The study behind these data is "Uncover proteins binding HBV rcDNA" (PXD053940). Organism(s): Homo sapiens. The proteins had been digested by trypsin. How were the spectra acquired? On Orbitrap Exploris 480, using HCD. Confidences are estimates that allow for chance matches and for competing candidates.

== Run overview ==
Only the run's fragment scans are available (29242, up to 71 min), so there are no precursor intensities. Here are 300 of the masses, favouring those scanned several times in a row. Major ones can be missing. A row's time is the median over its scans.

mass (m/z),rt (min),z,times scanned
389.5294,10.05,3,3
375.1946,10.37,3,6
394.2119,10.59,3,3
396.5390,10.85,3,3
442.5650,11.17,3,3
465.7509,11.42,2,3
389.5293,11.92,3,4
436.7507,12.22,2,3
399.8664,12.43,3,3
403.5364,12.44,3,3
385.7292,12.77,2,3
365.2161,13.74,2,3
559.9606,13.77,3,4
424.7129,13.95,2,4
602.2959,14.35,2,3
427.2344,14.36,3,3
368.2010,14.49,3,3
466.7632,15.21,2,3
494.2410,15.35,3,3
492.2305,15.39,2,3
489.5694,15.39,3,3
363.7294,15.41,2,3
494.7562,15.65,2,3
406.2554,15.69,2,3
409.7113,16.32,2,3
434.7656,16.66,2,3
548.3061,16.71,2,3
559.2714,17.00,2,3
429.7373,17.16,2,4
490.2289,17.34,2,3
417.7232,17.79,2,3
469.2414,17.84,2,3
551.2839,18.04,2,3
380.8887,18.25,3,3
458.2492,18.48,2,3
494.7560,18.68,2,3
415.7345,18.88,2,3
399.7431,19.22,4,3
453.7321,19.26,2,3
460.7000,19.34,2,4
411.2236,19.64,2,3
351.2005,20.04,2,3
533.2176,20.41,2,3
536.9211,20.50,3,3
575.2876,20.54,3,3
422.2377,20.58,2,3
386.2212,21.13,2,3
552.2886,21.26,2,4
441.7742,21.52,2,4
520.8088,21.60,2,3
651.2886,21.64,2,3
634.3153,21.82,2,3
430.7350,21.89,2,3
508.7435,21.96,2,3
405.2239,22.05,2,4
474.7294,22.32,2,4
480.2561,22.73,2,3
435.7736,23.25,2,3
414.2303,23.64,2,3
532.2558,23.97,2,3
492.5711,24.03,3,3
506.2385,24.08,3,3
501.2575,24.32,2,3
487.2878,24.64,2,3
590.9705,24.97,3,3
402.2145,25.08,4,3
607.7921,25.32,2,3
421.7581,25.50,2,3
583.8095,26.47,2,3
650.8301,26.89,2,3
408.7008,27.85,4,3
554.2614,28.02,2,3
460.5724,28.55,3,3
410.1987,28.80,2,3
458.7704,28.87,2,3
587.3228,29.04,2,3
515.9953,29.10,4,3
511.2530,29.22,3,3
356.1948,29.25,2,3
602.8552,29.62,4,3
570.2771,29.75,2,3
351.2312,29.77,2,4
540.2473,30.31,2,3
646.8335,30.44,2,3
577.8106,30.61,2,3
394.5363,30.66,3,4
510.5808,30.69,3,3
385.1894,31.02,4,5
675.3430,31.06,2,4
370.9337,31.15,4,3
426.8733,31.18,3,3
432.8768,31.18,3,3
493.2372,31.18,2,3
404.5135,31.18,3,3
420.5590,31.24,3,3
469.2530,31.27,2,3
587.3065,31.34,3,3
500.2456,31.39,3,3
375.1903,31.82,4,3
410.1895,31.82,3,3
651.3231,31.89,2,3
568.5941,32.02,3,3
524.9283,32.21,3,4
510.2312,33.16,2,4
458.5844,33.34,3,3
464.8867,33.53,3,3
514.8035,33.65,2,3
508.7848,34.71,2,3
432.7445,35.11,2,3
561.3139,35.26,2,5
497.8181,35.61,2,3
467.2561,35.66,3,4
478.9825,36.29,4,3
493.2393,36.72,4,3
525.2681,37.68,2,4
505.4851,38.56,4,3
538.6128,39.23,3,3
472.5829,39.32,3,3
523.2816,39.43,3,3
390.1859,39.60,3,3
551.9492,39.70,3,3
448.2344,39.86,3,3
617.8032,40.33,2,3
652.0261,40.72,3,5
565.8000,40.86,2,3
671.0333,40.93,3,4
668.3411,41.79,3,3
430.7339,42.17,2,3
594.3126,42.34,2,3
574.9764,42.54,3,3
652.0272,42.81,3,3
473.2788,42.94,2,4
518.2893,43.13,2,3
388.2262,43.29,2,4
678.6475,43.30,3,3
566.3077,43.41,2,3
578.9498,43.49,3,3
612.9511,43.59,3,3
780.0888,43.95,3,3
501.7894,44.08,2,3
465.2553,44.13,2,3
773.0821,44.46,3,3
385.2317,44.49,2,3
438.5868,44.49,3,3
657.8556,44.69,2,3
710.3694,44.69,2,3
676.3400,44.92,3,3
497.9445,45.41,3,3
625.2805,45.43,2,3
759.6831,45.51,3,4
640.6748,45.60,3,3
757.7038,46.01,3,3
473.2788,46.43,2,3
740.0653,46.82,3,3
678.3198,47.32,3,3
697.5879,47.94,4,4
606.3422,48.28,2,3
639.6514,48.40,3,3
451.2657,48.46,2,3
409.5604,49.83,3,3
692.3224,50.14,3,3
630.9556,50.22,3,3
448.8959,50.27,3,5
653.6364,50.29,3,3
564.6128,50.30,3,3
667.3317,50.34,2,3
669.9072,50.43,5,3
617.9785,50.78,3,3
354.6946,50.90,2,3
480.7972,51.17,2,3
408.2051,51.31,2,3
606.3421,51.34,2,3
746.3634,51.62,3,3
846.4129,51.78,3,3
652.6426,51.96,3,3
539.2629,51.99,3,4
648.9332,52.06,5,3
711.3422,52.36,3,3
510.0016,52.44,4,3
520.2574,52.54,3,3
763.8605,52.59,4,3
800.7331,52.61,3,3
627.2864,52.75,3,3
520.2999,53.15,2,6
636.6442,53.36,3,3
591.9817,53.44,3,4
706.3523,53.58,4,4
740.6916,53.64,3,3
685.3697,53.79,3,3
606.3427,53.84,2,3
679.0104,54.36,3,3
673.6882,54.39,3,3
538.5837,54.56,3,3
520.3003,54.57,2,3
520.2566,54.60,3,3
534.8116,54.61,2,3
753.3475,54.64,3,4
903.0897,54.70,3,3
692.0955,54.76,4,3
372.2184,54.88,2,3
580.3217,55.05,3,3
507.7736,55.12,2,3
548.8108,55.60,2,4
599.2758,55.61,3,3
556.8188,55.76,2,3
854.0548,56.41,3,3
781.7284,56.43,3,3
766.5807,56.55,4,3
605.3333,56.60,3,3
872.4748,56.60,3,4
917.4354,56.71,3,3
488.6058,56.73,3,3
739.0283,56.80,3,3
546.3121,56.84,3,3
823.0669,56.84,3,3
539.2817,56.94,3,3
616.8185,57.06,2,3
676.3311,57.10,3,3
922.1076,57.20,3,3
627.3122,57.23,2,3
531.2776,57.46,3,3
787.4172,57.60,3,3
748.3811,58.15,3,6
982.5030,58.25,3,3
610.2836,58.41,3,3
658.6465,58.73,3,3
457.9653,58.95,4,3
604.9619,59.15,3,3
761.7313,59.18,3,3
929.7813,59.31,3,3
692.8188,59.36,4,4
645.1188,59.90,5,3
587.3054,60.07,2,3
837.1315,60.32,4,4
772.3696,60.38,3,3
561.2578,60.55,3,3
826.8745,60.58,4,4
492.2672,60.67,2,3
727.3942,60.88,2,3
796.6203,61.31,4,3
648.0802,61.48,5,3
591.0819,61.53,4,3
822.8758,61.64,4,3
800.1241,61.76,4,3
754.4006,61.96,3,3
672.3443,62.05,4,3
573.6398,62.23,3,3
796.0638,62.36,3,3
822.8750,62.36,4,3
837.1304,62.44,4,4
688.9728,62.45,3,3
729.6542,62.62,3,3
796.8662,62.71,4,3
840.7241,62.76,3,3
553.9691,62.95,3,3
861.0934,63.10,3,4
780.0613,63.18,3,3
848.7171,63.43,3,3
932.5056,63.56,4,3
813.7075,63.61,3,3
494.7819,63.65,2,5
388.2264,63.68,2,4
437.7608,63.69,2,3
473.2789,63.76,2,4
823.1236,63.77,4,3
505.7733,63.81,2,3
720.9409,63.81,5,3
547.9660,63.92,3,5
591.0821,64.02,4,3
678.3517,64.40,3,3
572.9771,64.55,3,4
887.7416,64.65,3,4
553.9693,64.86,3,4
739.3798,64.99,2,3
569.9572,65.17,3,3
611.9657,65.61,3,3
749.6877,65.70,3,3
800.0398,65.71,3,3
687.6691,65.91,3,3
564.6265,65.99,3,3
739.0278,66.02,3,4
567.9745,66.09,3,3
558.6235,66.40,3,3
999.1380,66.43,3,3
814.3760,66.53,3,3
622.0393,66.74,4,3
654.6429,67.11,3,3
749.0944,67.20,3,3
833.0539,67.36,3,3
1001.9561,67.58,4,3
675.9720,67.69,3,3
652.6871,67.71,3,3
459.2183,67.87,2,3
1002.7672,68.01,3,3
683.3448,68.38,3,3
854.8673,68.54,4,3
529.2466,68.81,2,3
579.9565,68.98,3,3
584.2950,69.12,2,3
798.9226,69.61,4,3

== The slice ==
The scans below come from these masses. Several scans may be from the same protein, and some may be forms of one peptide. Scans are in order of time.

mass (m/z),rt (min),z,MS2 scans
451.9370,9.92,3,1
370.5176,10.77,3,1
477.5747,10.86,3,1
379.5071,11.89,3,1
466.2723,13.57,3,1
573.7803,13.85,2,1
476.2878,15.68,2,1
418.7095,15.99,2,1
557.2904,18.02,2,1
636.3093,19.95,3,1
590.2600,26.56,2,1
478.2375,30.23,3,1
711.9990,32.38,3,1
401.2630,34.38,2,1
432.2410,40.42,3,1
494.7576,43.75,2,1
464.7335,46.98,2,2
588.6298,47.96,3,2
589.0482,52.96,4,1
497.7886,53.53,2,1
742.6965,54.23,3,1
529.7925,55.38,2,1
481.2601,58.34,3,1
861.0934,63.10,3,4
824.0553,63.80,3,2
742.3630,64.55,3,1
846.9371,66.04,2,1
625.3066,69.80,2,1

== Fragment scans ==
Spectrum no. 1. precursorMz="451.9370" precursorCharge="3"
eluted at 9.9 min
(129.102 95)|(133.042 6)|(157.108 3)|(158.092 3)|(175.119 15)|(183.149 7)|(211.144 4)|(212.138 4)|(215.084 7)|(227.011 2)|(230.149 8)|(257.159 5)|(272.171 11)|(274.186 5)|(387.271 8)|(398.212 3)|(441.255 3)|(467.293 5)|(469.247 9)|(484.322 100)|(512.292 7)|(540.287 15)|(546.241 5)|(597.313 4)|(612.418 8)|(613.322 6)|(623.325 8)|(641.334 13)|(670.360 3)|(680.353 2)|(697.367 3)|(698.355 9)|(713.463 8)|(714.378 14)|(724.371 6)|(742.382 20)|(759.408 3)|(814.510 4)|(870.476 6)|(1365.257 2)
Identified fragments:
- y1 +R, 175.119
- y2 +V, 274.186
- y3 +I, 387.271
- y4 +P, 484.322
- y5 +K, 612.418
- y6 +T, 713.463
- y7 +T, 814.510
- b4, 398.212
- b5 +A, 469.247
- b6 +A, 540.287
- b7 +T, 641.334
- b8 +T, 742.382
- b9 +K, 870.476
- y1-H2O, 157.108
- y1-NH3, 158.092
- y2-NH3, 257.159
- y4-NH3, 467.293
- b7-H2O, 623.325
- b8-H2O, 724.371
- a5, 441.255
- a6, 512.292
- int(PI-CO), 183.149
- int(PI), 211.144
- int(TK-H2O), 212.138
- int(TK), 230.149
Likeliest peptide: RPGSAATTKPIVR
Probability: 99%

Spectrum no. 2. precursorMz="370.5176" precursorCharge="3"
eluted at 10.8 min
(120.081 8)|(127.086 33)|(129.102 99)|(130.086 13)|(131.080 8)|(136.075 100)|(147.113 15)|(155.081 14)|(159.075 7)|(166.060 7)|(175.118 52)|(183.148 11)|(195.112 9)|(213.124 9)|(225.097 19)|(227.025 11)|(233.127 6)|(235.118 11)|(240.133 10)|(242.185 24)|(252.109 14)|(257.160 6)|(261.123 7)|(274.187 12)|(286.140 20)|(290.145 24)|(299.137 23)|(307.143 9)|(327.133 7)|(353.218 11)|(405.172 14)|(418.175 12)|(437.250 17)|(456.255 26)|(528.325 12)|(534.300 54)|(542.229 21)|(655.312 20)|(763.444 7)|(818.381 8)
Identified fragments:
- y1 +R, 175.118
- y2 +D, 290.145
- y3 +D, 405.172
- y4 +H, 542.229
- y5 +L, 655.312
- y6 +Y, 818.381
- imm(Y), 136.075
Likeliest peptide: KYYLHDDR
Probability: 99%

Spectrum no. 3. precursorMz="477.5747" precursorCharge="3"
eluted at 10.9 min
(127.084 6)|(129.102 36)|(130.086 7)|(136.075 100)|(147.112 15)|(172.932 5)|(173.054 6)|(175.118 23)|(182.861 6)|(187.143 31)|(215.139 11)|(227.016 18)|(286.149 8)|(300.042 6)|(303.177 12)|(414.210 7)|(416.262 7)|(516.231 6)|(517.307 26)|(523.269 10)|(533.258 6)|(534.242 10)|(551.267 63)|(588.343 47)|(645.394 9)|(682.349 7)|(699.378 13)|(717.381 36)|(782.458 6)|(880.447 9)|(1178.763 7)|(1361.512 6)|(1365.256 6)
Identified fragments:
- y1 +R, 175.118
- y2 +Q, 303.177
- y3 +I, 416.262
- y4 +T, 517.307
- y5 +A, 588.343
- y6 +E, 717.381
- y7 +Y, 880.447
- b3 +QRE, 414.210
- b4 +H, 551.267
- y2-NH3, 286.149
- y6-H2O, 699.378
- b4-H2O, 533.258
- b4-NH3, 534.242
- a4, 523.269
- int(TI-CO), 187.143
- int(TI), 215.139
- imm(Y), 136.075
Likeliest peptide: QREHYEATIQR
Probability: 99%

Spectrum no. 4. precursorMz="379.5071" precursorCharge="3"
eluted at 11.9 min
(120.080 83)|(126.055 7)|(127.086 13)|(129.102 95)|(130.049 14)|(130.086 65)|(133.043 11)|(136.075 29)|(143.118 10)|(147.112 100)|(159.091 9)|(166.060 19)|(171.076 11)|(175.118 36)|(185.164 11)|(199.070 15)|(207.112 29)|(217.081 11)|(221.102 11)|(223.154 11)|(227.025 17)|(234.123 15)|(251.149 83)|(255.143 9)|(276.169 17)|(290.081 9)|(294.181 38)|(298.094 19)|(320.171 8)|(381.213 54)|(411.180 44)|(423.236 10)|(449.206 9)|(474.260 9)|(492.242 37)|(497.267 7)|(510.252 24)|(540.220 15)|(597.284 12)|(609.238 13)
Identified fragments:
- y1 +K, 147.112
- y2 +F, 294.181
- y3 +S, 381.213
- y4 +E, 510.252
- y5 +S, 597.284
- b2 +LH, 251.149
- b3 +C[Carbamidomethyl], 411.180
- b4 +E, 540.220
- y1-H2O, 129.102
- y1-NH3, 130.086
- y2-H2O, 276.169
- y4-H2O, 492.242
- b5-H2O, 609.238
- a2, 223.154
- int(ES-H2O), 199.070
- int(ES), 217.081
- int(C[Carbamidomethyl]E), 290.081
- int(HC[Carbamidomethyl]), 298.094
- imm(F), 120.080
- imm(C(cam)), 133.043
Likeliest peptide: LHC[Carbamidomethyl]ESESFK
Probability: 99%

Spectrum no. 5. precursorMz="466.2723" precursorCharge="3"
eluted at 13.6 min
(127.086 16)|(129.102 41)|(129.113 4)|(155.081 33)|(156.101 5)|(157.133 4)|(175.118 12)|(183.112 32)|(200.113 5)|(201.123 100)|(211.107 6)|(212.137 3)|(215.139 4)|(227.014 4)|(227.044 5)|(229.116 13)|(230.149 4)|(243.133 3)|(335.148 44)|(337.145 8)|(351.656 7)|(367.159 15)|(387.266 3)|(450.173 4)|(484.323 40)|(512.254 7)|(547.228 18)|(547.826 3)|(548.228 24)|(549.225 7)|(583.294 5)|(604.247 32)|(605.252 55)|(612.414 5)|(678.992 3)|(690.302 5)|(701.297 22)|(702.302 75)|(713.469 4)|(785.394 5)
Identified fragments:
- y1 +R, 175.118
- y3 +IV, 387.266
- y4 +P, 484.323
- y5 +K, 612.414
- y6 +T, 713.469
- b1 +[Carbamyl]-R, 200.113
- b5, 512.254
- b6 +A, 583.294
- b8 +TT, 785.394
- imm(R), 129.113
Likeliest peptide: [Carbamyl]-RPGSAATTKPIVR
Probability: 30%

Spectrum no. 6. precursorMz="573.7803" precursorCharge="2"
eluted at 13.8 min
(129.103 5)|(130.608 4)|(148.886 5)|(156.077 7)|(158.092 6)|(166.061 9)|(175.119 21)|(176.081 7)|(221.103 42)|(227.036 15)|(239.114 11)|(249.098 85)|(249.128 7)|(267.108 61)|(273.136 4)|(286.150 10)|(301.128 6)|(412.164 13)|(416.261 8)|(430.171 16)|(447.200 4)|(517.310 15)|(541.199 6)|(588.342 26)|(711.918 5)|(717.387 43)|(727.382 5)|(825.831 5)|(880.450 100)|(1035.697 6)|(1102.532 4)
Relative to scan 3, the neutral mass is about 284.16 Da lighter. The peaks in common include that scan's y1, y3, y4, y5, y6 and y7. Shifted by that mass: that scan's b4 to 267.108 (b2 here).
Identified fragments:
- y1 +R, 175.119
- y3 +IQ, 416.261
- y4 +T, 517.310
- y5 +A, 588.342
- y6 +E, 717.387
- y7 +Y, 880.450
- b2 +EH, 267.108
- b3 +Y, 430.171
- y1-NH3, 158.092
- y2-NH3, 286.150
- b2-H2O, 249.098
- b3-H2O, 412.164
- b4-H2O, 541.199
- a2, 239.114
- int(HY-CO), 273.136
- int(HY), 301.128
Likeliest peptide: EHYEATIQR
Probability: 99%

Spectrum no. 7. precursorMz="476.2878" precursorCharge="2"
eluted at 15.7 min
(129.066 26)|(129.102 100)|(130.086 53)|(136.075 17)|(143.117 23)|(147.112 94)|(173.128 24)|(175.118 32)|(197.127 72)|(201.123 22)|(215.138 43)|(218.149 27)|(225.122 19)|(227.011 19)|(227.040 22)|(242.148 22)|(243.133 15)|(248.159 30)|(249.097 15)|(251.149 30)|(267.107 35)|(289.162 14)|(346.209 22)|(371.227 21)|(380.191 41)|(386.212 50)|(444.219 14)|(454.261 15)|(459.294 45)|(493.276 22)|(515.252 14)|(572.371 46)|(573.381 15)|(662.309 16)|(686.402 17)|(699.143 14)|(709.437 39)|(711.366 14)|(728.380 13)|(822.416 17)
Identified fragments:
- y1 +K, 147.112
- y2 +A, 218.149
- y3 +Q, 346.209
- y4 +L, 459.294
- y5 +L, 572.371
- y6 +H, 709.437
- b2 +LE, 243.133
- b3 +H, 380.191
- b4 +L, 493.276
- y1-H2O, 129.102
- y1-NH3, 130.086
- y2-NH3, 201.123
- b2-H2O, 225.122
- a2, 215.138
- int(LQ), 242.148
- int(EH-H2O), 249.097
- int(HL), 251.149
- int(EH), 267.107
Likeliest peptide: LEHLLQAK
Probability: 90%

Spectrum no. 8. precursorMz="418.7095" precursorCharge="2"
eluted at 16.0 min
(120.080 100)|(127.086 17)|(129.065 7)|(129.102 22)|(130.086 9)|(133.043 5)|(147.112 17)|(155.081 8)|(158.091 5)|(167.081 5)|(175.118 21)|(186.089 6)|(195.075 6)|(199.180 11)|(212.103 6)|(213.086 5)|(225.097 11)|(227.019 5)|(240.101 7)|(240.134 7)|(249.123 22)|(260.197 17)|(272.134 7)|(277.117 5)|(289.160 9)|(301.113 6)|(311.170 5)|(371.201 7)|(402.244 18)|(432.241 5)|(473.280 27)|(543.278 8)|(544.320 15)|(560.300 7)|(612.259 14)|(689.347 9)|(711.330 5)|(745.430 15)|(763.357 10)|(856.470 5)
Identified fragments:
- y1 +K, 147.112
- y2 +I, 260.197
- y4 +GD, 432.241
- y5 +Q, 560.300
- y6 +E, 689.347
- b2 +FE, 277.117
- y1-H2O, 129.102
- y1-NH3, 130.086
- y5-NH3, 543.278
- a2, 249.123
- int(QG-CO), 158.091
- int(QG), 186.089
- int(QGD), 301.113
- imm(F), 120.080
Likeliest peptide: FEQGDIK
Probability: 99%

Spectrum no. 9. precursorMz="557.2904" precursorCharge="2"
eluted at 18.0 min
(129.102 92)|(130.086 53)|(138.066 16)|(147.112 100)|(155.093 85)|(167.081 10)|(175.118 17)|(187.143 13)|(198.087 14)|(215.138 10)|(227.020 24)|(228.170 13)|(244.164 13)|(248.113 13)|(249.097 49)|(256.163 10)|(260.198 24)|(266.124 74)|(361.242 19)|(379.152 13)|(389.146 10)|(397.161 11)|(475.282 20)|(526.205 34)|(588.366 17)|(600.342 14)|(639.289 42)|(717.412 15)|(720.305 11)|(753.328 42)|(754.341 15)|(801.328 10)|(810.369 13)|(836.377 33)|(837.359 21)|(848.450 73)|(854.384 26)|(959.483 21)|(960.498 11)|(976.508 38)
Identified fragments:
- y1 +K, 147.112
- y2 +L, 260.198
- y3 +T, 361.242
- y4 +N, 475.282
- y5 +L, 588.366
- y6 +E, 717.412
- y7 +M, 848.450
- y8 +Q, 976.508
- b2 +HQ, 266.124
- b3 +M, 397.161
- b4 +E, 526.205
- b5 +L, 639.289
- b6 +N, 753.328
- b7 +T, 854.384
- y1-H2O, 129.102
- y1-NH3, 130.086
- y8-NH3, 959.483
- b2-H2O, 248.113
- b2-NH3, 249.097
- b3-H2O, 379.152
- b7-H2O, 836.377
- b7-NH3, 837.359
- int(TL-CO), 187.143
- int(TL), 215.138
- int(QME), 389.146
Likeliest peptide: HQMELNTLK
Probability: 99%

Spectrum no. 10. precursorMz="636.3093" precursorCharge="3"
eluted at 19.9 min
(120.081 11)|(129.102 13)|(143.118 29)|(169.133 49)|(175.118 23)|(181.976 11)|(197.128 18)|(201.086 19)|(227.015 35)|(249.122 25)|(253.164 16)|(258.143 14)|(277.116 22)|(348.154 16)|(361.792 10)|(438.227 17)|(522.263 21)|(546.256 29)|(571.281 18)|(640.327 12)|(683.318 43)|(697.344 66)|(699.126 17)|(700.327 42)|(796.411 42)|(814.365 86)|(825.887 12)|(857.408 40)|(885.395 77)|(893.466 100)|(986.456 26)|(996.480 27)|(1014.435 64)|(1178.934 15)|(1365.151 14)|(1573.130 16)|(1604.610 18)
Identified fragments:
- y3 +YQK, 438.227
- y5 +TT, 640.327
- y6 +G, 697.344
- y7 +V, 796.411
- y8 +P, 893.466
- b4, 571.281
- b5 +E, 700.327
- b6 +N, 814.365
- b7 +A, 885.395
- b8 +E, 1014.435
- y1-H2O, 129.102
- y2-NH3, 258.143
- y4-NH3, 522.263
- a1, 143.118
- a7, 857.408
- int(PV-CO), 169.133
- int(PV), 197.128
- int(AE), 201.086
Likeliest peptide: [Carbamidomethyl]-LREDENAEPVGTTYQK
Probability: 60%
Could also be: LRED[Carbamidomethyl]ENAEPVGTTYQK 5%; LRE[Carbamidomethyl]DENAEPVGTTYQK 5%
The doubt is over which residue is modified.

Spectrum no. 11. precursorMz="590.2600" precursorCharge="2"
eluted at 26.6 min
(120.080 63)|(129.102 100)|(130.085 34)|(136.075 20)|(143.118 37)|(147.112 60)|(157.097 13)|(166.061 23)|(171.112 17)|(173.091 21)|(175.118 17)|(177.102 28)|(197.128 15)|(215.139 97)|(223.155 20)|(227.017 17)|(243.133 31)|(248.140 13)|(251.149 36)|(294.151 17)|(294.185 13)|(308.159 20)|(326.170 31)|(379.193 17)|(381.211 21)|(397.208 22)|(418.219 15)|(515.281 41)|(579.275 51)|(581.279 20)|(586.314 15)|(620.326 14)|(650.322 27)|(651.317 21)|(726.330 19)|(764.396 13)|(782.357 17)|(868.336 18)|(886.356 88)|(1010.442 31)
Compared with scan 4, this peptide measures about 43.01 Da heavier. The peaks in common include that scan's y1, y2 and y3. Shifted by that mass: that scan's b2 to 294.151.
Identified fragments:
- y1 +K, 147.112
- y2 +F, 294.185
- y3 +S, 381.211
- y6 +ESE, 726.330
- y7 +C[Carbamidomethyl], 886.356
- b1 +[Carbamyl]-L, 157.097
- b2 +H, 294.151
- y1-NH3, 130.085
- y5-H2O, 579.275
- a1, 129.102
- imm(F), 120.080
Likeliest peptide: [Carbamyl]-LHC[Carbamidomethyl]ESESFK
Probability: 85%

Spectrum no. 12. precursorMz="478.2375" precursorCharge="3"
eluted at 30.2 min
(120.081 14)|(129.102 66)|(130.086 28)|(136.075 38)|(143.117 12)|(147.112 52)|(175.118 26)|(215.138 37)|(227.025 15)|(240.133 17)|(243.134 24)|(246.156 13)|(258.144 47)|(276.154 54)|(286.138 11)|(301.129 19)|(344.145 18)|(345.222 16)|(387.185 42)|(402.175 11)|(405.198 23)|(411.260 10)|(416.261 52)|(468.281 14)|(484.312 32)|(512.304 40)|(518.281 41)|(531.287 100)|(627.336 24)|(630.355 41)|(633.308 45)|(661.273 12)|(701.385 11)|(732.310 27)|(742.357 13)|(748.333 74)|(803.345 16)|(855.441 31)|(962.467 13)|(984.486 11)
Identified fragments:
- y1 +R, 175.118
- y2 +A, 246.156
- y3 +V, 345.222
- y4 +A, 416.261
- y5 +D, 531.287
- y6 +V, 630.355
- y7 +A, 701.385
- b2 +YH, 301.129
- b3 +T, 402.175
- b5 +MQ, 661.273
- b6 +A, 732.310
- b7 +A, 803.345
- int(AVD), 286.138
- imm(Y), 136.075
Likeliest peptide: YHTMQAAVDAVAR
Probability: 99%

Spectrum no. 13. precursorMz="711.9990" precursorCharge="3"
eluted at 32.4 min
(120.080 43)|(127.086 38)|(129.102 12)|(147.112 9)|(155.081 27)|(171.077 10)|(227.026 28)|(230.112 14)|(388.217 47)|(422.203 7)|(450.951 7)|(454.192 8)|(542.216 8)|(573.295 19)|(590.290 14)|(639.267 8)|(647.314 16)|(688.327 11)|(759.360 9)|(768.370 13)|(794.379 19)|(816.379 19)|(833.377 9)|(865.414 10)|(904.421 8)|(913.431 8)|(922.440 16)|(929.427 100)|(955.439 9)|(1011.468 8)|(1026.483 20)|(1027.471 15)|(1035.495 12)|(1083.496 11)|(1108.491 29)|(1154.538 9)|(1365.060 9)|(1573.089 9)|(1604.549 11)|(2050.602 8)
Identified fragments:
- y1 +K, 147.112
- y4 +P[Oxidation]GA, 388.217
- y6 +GQ, 573.295
- y7 +D, 688.327
- y8 +A, 759.360
- y9 +G, 816.379
- y10 +P[Oxidation], 929.427
- y11 +P, 1026.483
- y12 +G, 1083.496
- y13 +A, 1154.538
- b5, 454.192
- b10, 833.377
- b13 +FAG, 1108.491
- y1-H2O, 129.102
- int(GP-CO), 127.086
- int(GP), 155.081
- int(P[Oxidation]G), 171.077
- int(P[Oxidation]GPPG), 422.203
- int(P[Oxidation]GADGQ), 542.216
- imm(F), 120.080
Likeliest peptide: GEP[Oxidation]GPPGPAGFAGPP[Oxidation]GADGQP[Oxidation]GAK
Probability: 55%
Could also be: GEPGPP[Oxidation]GPAGFAGPP[Oxidation]GADGQP[Oxidation]GAK 10%
The doubt is over which residue is modified.

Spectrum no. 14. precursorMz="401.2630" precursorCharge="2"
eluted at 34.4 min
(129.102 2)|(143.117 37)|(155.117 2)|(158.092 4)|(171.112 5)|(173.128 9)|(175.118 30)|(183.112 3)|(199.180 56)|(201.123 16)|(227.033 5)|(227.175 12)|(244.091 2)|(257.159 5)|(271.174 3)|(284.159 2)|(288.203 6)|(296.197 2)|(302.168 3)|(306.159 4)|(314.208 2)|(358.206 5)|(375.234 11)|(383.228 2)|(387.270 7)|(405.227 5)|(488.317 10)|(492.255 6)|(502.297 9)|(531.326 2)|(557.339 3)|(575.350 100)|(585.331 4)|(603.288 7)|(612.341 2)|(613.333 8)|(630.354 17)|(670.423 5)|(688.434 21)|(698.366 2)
Identified fragments:
- y1 +R, 175.118
- y3 +TV, 375.234
- y4 +I, 488.317
- y5 +S, 575.350
- y6 +L, 688.434
- b2 +LL, 227.175
- b3 +S, 314.208
- y1-NH3, 158.092
- y2-NH3, 257.159
- y3-NH3, 358.206
- y5-H2O, 557.339
- y6-H2O, 670.423
- b3-H2O, 296.197
- a2, 199.180
- int(LS-CO), 173.128
- int(LS-H2O), 183.112
- int(LS), 201.123
- int(SIT-H2O), 284.159
- int(SIT), 302.168
Likeliest peptide: LLSITVR
Probability: 80%

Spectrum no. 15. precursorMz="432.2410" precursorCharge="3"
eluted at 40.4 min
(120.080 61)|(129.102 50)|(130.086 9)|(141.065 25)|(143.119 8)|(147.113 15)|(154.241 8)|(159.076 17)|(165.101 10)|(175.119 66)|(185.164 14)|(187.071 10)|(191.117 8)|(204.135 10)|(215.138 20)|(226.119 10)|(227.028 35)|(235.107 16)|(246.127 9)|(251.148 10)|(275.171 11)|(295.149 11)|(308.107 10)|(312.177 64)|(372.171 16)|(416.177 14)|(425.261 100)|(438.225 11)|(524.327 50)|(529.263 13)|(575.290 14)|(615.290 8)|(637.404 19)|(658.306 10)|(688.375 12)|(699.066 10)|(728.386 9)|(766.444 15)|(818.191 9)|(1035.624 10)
Identified fragments:
- y1 +R, 175.119
- y2 +H, 312.177
- y3 +I, 425.261
- y4 +V, 524.327
- y5 +L, 637.404
- y6 +E, 766.444
- b3 +[Carbamyl]-DKE, 416.177
- b4 +I, 529.263
- b5 +E, 658.306
- y2-NH3, 295.149
- int(IH), 251.148
Likeliest peptide: [Carbamyl]-DKEIELVIHR
Probability: 45%
Could also be: DK[Carbamyl]EIELVIHR 35%
The doubt is over which residue is modified.

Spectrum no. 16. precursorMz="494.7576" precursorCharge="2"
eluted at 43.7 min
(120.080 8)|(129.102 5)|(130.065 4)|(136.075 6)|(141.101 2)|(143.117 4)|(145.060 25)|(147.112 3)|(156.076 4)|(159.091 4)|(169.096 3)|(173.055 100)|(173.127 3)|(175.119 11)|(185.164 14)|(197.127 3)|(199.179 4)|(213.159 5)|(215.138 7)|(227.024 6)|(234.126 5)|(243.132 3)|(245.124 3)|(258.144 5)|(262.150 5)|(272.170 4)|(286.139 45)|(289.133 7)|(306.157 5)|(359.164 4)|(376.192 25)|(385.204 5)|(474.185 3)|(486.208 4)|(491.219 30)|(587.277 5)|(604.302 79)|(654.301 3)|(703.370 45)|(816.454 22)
Identified fragments:
- y1 +R, 175.119
- y2 +S, 262.150
- y3 +N, 376.192
- y4 +D, 491.219
- y5 +L, 604.302
- y6 +V, 703.370
- y7 +L, 816.454
- b1 +[Carbamyl]-E, 173.055
- b2 +L, 286.139
- b3 +V, 385.204
- y2-NH3, 245.124
- y3-NH3, 359.164
- y5-NH3, 587.277
- a1, 145.060
- a2, 258.144
- int(LV-CO), 185.164
- int(LV), 213.159
Likeliest peptide: [Carbamyl]-ELVLDNSR
Probability: 90%

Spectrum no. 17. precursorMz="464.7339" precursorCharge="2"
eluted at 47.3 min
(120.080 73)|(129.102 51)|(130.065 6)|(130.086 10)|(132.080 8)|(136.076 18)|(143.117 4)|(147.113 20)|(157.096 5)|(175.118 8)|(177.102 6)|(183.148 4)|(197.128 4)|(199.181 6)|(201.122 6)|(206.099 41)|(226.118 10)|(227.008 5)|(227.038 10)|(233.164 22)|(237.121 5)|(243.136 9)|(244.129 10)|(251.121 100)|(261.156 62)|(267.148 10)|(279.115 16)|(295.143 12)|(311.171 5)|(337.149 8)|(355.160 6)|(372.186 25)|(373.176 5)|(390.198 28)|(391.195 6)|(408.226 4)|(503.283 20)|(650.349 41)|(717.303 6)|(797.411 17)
Identified fragments:
- y1 +K, 147.113
- y2 +N, 261.156
- y3 +E, 390.198
- y4 +L, 503.283
- y5 +F, 650.349
- y6 +F, 797.411
- b2 +MF, 279.115
- y1-H2O, 129.102
- y1-NH3, 130.086
- y2-NH3, 244.129
- y3-H2O, 372.186
- y3-NH3, 373.176
- y4-H2O^2, 243.136
- a2, 251.121
- int(FF-CO), 267.148
- int(FF), 295.143
- int(FFL), 408.226
- imm(F), 120.080
Likeliest peptide: MFFLENK
Probability: 99%

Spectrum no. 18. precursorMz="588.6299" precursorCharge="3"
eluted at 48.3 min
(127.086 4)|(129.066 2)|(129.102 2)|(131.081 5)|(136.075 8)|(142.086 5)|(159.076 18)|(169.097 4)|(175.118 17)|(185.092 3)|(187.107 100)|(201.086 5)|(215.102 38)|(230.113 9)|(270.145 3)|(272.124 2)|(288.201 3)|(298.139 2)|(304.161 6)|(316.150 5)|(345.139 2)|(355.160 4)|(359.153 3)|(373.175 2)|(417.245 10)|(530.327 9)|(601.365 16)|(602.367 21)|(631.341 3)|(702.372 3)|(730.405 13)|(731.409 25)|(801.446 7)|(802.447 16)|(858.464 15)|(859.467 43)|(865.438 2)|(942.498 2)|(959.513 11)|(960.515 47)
Identified fragments:
- y1 +R, 175.118
- y5, 631.341
- y6 +A, 702.372
- y7 +Y, 865.438
- imm(Y), 136.075
Likeliest peptide: KAEEEVAAAYADELVR
Probability: 90%
Looks chimeric with: DVTGAEALLER, 2+, precursor 587.31. Ions: b2 215.102, y2 304.161, b3 316.150, b4 373.175, y3 417.245, y4 530.327, y5 601.365, y6 730.405, y7 801.446, y8 858.464, y9 959.513

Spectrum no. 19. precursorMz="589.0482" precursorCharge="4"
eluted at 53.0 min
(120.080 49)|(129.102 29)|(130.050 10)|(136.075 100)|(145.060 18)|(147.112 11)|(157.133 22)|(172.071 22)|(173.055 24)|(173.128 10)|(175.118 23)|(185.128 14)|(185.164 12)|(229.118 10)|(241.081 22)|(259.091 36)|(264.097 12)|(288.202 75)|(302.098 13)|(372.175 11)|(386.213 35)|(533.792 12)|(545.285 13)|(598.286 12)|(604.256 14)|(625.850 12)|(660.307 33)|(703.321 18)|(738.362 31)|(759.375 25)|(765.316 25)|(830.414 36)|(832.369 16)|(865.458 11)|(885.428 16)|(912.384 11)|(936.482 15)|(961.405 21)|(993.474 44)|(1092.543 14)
Identified fragments: none
Likeliest peptide: no confident match

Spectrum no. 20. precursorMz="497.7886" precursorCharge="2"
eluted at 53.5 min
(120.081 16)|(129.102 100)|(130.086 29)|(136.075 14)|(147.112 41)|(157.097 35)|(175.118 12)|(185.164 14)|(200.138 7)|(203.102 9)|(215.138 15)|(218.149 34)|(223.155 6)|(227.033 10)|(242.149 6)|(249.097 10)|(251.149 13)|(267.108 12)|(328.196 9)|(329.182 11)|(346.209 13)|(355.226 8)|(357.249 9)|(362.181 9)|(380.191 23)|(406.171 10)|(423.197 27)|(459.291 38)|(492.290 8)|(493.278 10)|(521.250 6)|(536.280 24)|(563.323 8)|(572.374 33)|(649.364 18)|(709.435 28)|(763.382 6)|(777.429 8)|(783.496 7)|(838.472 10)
Against scan 7, this peptide measures about 43.00 Da heavier. Recurring here: that scan's y1, y2, y3, y4, y5 and y6. Shifted by that mass: that scan's b3 to 423.197, b4 to 536.280.
Identified fragments:
- y1 +K, 147.112
- y2 +A, 218.149
- y3 +Q, 346.209
- y4 +L, 459.291
- y5 +L, 572.374
- y6 +H, 709.435
- y7 +E, 838.472
- b1 +[Carbamyl]-L, 157.097
- b3 +EH, 423.197
- b4 +L, 536.280
- b5 +L, 649.364
- b6 +Q, 777.429
- y1-NH3, 130.086
- y2-H2O, 200.138
- y3-H2O, 328.196
- y3-NH3, 329.182
- a1, 129.102
- int(HL-CO), 223.155
- int(LQ), 242.149
- int(EH-H2O), 249.097
- int(HL), 251.149
- int(EH), 267.108
- int(EHL-H2O), 362.181
- int(EHL), 380.191
- int(HLLQ), 492.290
- int(EHLL), 493.278
Likeliest peptide: [Carbamyl]-LEHLLQAK
Probability: 90%

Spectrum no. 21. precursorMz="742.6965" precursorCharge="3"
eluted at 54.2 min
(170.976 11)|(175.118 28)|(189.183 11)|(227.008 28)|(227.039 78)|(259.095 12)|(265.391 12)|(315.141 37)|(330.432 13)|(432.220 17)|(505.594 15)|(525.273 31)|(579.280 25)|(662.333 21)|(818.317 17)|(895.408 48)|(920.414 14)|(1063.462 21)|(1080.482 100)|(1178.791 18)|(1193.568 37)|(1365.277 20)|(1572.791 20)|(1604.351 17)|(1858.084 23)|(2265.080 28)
Identified fragments:
- y1 +R, 175.118
- y3 +QE, 432.220
- y4 +F, 579.280
- y7 +GC[Carbamidomethyl]V, 895.408
- y9 +GQ, 1080.482
- y10 +L, 1193.568
- b2 +[Carbamyl]-RD, 315.141
- b4 +PL, 525.273
- b5 +H, 662.333
- b7 +EE, 920.414
- y9-NH3, 1063.462
Likeliest peptide: [Carbamyl]-RDPLHEELLGQGC[Carbamidomethyl]VFQER
Probability: 85%

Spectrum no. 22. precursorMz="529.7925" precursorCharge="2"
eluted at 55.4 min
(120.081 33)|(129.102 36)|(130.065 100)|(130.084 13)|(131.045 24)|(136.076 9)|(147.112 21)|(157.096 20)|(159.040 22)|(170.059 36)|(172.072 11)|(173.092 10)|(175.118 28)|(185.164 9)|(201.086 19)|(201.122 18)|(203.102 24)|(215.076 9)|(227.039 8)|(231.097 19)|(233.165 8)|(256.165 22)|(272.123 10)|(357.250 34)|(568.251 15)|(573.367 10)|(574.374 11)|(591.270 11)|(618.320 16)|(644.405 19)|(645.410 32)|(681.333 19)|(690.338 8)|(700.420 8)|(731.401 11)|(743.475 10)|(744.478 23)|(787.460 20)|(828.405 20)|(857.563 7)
Identified fragments:
- y1 +K, 147.112
- y3 +PL, 357.250
- y6 +TLE, 700.420
- y7 +S, 787.460
- b1 +[Carbamyl]-D, 159.040
- b2 +I, 272.123
- y1-H2O, 129.102
- y1-NH3, 130.084
- a1, 131.045
Likeliest peptide: [Carbamyl]-DISTLEPLK
Probability: 70%
Could also be: [Carbamyl]-DLSTIEPLK 20%
I/L variants: identical fragment masses.

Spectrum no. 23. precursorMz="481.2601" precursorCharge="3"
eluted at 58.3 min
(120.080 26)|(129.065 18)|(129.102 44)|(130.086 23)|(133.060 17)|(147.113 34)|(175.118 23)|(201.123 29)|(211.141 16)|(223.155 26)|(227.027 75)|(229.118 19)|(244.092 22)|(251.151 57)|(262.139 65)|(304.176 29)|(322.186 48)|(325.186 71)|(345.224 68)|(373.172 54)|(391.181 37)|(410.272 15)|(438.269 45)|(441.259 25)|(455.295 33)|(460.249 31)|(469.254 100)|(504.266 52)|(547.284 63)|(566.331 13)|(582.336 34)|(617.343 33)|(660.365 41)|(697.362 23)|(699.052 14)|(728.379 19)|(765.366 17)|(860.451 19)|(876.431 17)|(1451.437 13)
Identified fragments:
- y1 +K, 147.113
- y2 +D, 262.139
- y3 +E, 391.181
- y4 +I, 504.266
- y5 +L, 617.343
- b2 +HL, 251.151
- b3 +A, 322.186
- b4 +F, 469.254
- b5 +I, 582.336
- b6 +D, 697.362
- y1-H2O, 129.102
- y1-NH3, 130.086
- y3-H2O, 373.172
- y6-NH3, 728.379
- b3-H2O, 304.176
- a2, 223.155
- a4, 441.259
- int(ID-CO), 201.123
- int(ID), 229.118
- int(DQ), 244.092
- imm(F), 120.080
Likeliest peptide: HLAFIDQLIEDK
Probability: 99%

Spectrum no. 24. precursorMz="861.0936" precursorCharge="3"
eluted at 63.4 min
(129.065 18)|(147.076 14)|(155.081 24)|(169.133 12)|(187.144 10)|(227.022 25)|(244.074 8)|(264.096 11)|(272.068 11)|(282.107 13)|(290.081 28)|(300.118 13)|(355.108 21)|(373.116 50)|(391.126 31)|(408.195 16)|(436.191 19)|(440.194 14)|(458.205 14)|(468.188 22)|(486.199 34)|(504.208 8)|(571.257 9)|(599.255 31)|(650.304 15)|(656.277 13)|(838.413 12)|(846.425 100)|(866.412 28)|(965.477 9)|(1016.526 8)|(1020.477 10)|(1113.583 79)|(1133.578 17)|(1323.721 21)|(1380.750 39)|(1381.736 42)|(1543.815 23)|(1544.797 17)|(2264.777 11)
Identified fragments:
- y5, 650.304
- y7 +PV, 846.425
- y9 +GI, 1016.526
- y10 +P, 1113.583
- y12 +PI, 1323.721
- y13 +G, 1380.750
- y14 +Y, 1543.815
- b2 +EC[Carbamidomethyl], 290.081
- b3 +T, 391.126
- b4 +I, 504.208
- b2-H2O, 272.068
- b3-H2O, 373.116
- b4-H2O, 486.199
- int(GP), 155.081
- int(PSNH), 436.191
- int(PSNHY), 599.255
- int(PSNHYG), 656.277
Likeliest peptide: EC[Carbamidomethyl]TIVPSNHYGPIPGIPVGTMWR
Probability: 90%

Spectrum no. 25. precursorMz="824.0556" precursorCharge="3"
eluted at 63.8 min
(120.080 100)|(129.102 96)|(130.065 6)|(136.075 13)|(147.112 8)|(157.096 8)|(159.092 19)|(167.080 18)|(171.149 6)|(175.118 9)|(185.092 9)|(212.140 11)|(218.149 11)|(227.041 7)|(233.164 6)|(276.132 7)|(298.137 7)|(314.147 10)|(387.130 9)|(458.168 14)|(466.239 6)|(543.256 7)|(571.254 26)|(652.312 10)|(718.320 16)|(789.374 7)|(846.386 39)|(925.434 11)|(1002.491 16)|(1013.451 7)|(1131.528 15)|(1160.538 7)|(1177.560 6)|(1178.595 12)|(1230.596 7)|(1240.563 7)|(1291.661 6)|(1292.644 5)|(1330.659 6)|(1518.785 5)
Identified fragments:
- y1 +R, 175.118
- y3 +YQ, 466.239
- y4 +W, 652.312
- y5 +H, 789.374
- y6 +G, 846.386
- y8 +GV, 1002.491
- y9 +E, 1131.528
- y10 +V, 1230.596
- b8, 925.434
- b10 +WE, 1240.563
- imm(Y), 136.075
- imm(W), 159.092
Likeliest peptide: YPGDHELLWEVEGVGHWYQR
Probability: 90%

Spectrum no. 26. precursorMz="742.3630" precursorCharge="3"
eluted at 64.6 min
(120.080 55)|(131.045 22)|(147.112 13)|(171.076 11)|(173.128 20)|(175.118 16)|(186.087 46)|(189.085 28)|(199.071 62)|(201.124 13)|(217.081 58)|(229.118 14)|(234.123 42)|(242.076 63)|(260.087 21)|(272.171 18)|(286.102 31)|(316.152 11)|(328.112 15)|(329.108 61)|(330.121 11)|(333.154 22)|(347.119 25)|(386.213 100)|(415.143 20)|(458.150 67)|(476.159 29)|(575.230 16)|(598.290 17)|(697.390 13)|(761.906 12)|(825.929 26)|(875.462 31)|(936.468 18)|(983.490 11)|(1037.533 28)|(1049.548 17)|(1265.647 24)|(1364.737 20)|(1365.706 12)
Identified fragments:
- y1 +R, 175.118
- y2 +P, 272.171
- y3 +N, 386.213
- y5 +PD, 598.290
- y15^2, 825.929
- y16^2 +V, 875.462
- b1 +[Carbamyl]-S, 131.045
- b2 +E, 260.087
- b3 +S, 347.119
- b4 +E, 476.159
- b5 +V, 575.230
- y8-NH3, 936.468
- y9-NH3, 1049.548
- b2-H2O, 242.076
- b3-H2O, 329.108
- b4-H2O, 458.150
- int(ES-CO), 189.085
- int(ES-H2O), 199.071
- int(EV-CO), 201.124
- int(ES), 217.081
- int(EV), 229.118
- int(SEV), 316.152
Likeliest peptide: [Carbamyl]-SESEVEEAAAIIAQRPDNPR
Probability: 40%

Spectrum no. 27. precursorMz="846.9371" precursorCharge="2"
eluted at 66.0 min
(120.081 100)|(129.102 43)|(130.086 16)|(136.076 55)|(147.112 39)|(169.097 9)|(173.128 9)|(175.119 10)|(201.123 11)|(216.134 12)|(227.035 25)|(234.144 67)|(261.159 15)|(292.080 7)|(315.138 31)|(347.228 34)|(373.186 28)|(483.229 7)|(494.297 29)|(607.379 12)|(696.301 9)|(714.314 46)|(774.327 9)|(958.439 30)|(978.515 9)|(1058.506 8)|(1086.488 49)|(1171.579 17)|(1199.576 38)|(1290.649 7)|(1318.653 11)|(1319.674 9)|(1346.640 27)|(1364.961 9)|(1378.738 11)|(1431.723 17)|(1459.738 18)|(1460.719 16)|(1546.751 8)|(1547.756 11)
Identified fragments:
- y1 +K, 147.112
- y2 +S, 234.144
- y3 +L, 347.228
- y4 +F, 494.297
- y5 +L, 607.379
- y13, 1378.738
- b2 +[Carbamyl]-DR, 315.138
- b4 +PA, 483.229
- b7 +SGS, 714.314
- b9 +PF, 958.439
- b10 +Q, 1086.488
- b11 +L, 1199.576
- b12 +F, 1346.640
- b13 +L, 1459.738
- b14 +S, 1546.751
- y1-H2O, 129.102
- y1-NH3, 130.086
- y2-H2O, 216.134
- b7-H2O, 696.301
- a11, 1171.579
- a12, 1318.653
- int(PA), 169.097
- int(LS-CO), 173.128
- int(LS), 201.123
- int(LF), 261.159
- int(PFQ), 373.186
- imm(F), 120.081
- b14 M+1, 1547.756
Likeliest peptide: [Carbamyl]-DRPASGSPFQLFLSK
Probability: 60%

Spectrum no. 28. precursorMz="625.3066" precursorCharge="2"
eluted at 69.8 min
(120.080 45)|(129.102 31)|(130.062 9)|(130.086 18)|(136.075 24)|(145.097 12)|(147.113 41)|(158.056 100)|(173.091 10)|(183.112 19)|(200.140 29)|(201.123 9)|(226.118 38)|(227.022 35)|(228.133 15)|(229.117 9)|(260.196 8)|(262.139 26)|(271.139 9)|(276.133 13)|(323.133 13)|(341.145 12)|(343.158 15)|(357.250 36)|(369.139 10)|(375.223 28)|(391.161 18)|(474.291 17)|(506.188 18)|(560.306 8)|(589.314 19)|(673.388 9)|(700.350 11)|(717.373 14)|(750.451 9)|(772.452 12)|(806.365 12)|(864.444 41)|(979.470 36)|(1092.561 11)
Identified fragments:
- y1 +K, 147.113
- y2 +D, 262.139
- y3 +L, 375.223
- y4 +V, 474.291
- y5 +D, 589.314
- y6 +Q, 717.373
- y7 +F, 864.444
- y8 +D, 979.470
- y9 +L, 1092.561
- b1 +[Carbamyl]-N, 158.056
- b2 +L, 271.139
- y1-H2O, 129.102
- y1-NH3, 130.086
- y6-NH3, 700.350
- b3-NH3, 369.139
- a1, 130.062
- int(LD-CO), 201.123
- int(LD), 229.117
- int(FQ), 276.133
- int(QDV), 343.158
- int(DFQ), 391.161
- int(DFQD), 506.188
- imm(F), 120.080
Likeliest peptide: [Carbamyl]-NLDFQDVLDK
Probability: 90%

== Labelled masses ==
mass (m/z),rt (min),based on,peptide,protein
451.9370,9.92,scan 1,RPGSAATTKPIVR,CEP131
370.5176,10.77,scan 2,KYYLHDDR,THRAP3
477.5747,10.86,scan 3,QREHYEATIQR,CEP131
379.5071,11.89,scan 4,LHC[Carbamidomethyl]ESESFK,POLR2H
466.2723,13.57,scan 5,[Carbamyl]-RPGSAATTKPIVR (only a guess),"CEP131, if the peptide is right"
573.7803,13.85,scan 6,EHYEATIQR,CEP131
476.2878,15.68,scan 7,LEHLLQAK,CEP131
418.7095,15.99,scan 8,FEQGDIK,RNF216
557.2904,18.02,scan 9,HQMELNTLK,CEP131
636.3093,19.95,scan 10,[Carbamidomethyl]-LREDENAEPVGTTYQK (uncertain),"DBN1, if the peptide is right"
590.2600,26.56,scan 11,[Carbamyl]-LHC[Carbamidomethyl]ESESFK,POLR2H
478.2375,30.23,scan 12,YHTMQAAVDAVAR,NOC4L
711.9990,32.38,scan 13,GEP[Oxidation]GPPGPAGFAGPP[Oxidation]GADGQP[Oxidation]GAK (uncertain),"COL1A1, if the peptide is right"
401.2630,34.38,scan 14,LLSITVR (uncertain),-
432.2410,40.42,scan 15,[Carbamyl]-DKEIELVIHR (site uncertain),CEP131
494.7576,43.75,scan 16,[Carbamyl]-ELVLDNSR,ANP32A
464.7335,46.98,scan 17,MFFLENK,RNF216
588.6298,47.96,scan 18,KAEEEVAAAYADELVR,RNF216
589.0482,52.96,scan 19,unknown,-
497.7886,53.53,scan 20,[Carbamyl]-LEHLLQAK,CEP131
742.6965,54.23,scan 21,[Carbamyl]-RDPLHEELLGQGC[Carbamidomethyl]VFQER,SARDH
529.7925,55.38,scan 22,[Carbamyl]-DISTLEPLK (I or L uncertain),ANP32A (or a close relative)
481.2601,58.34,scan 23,HLAFIDQLIEDK,CEP131
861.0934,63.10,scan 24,EC[Carbamidomethyl]TIVPSNHYGPIPGIPVGTMWR,UHRF1
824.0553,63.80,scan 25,YPGDHELLWEVEGVGHWYQR,FAM169A
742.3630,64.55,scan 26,[Carbamyl]-SESEVEEAAAIIAQRPDNPR (only a guess),"DBN1, if the peptide is right"
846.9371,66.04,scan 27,[Carbamyl]-DRPASGSPFQLFLSK (uncertain),"UHRF1, if the peptide is right"
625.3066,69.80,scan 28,[Carbamyl]-NLDFQDVLDK,RTCB

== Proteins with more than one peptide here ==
- Scans 1, 3, 6, 7, 9, 15, 20 and 23: 7 peptides of Centrosomal protein of 131 kDa (CEP131, Q9UPN4). These scans cover residues 32-44, 293-300, 619-641, 851-859 and 897-906 of its 1083 residues. Scan 5 may belong here too.
- Scans 8, 17 and 18: 3 peptides of E3 ubiquitin-protein ligase RNF216 (RNF216, Q9NWF9). These scans cover residues 442-448, 453-459 and 589-604 of its 866 residues.
- Scans 16 and 22: 2 peptides of Acidic leucine-rich nuclear phosphoprotein 32 family member A (ANP32A, P39687). These scans cover residues 21-28 and 102-110 of its 249 residues. 1 of the peptides could also come from a close relative.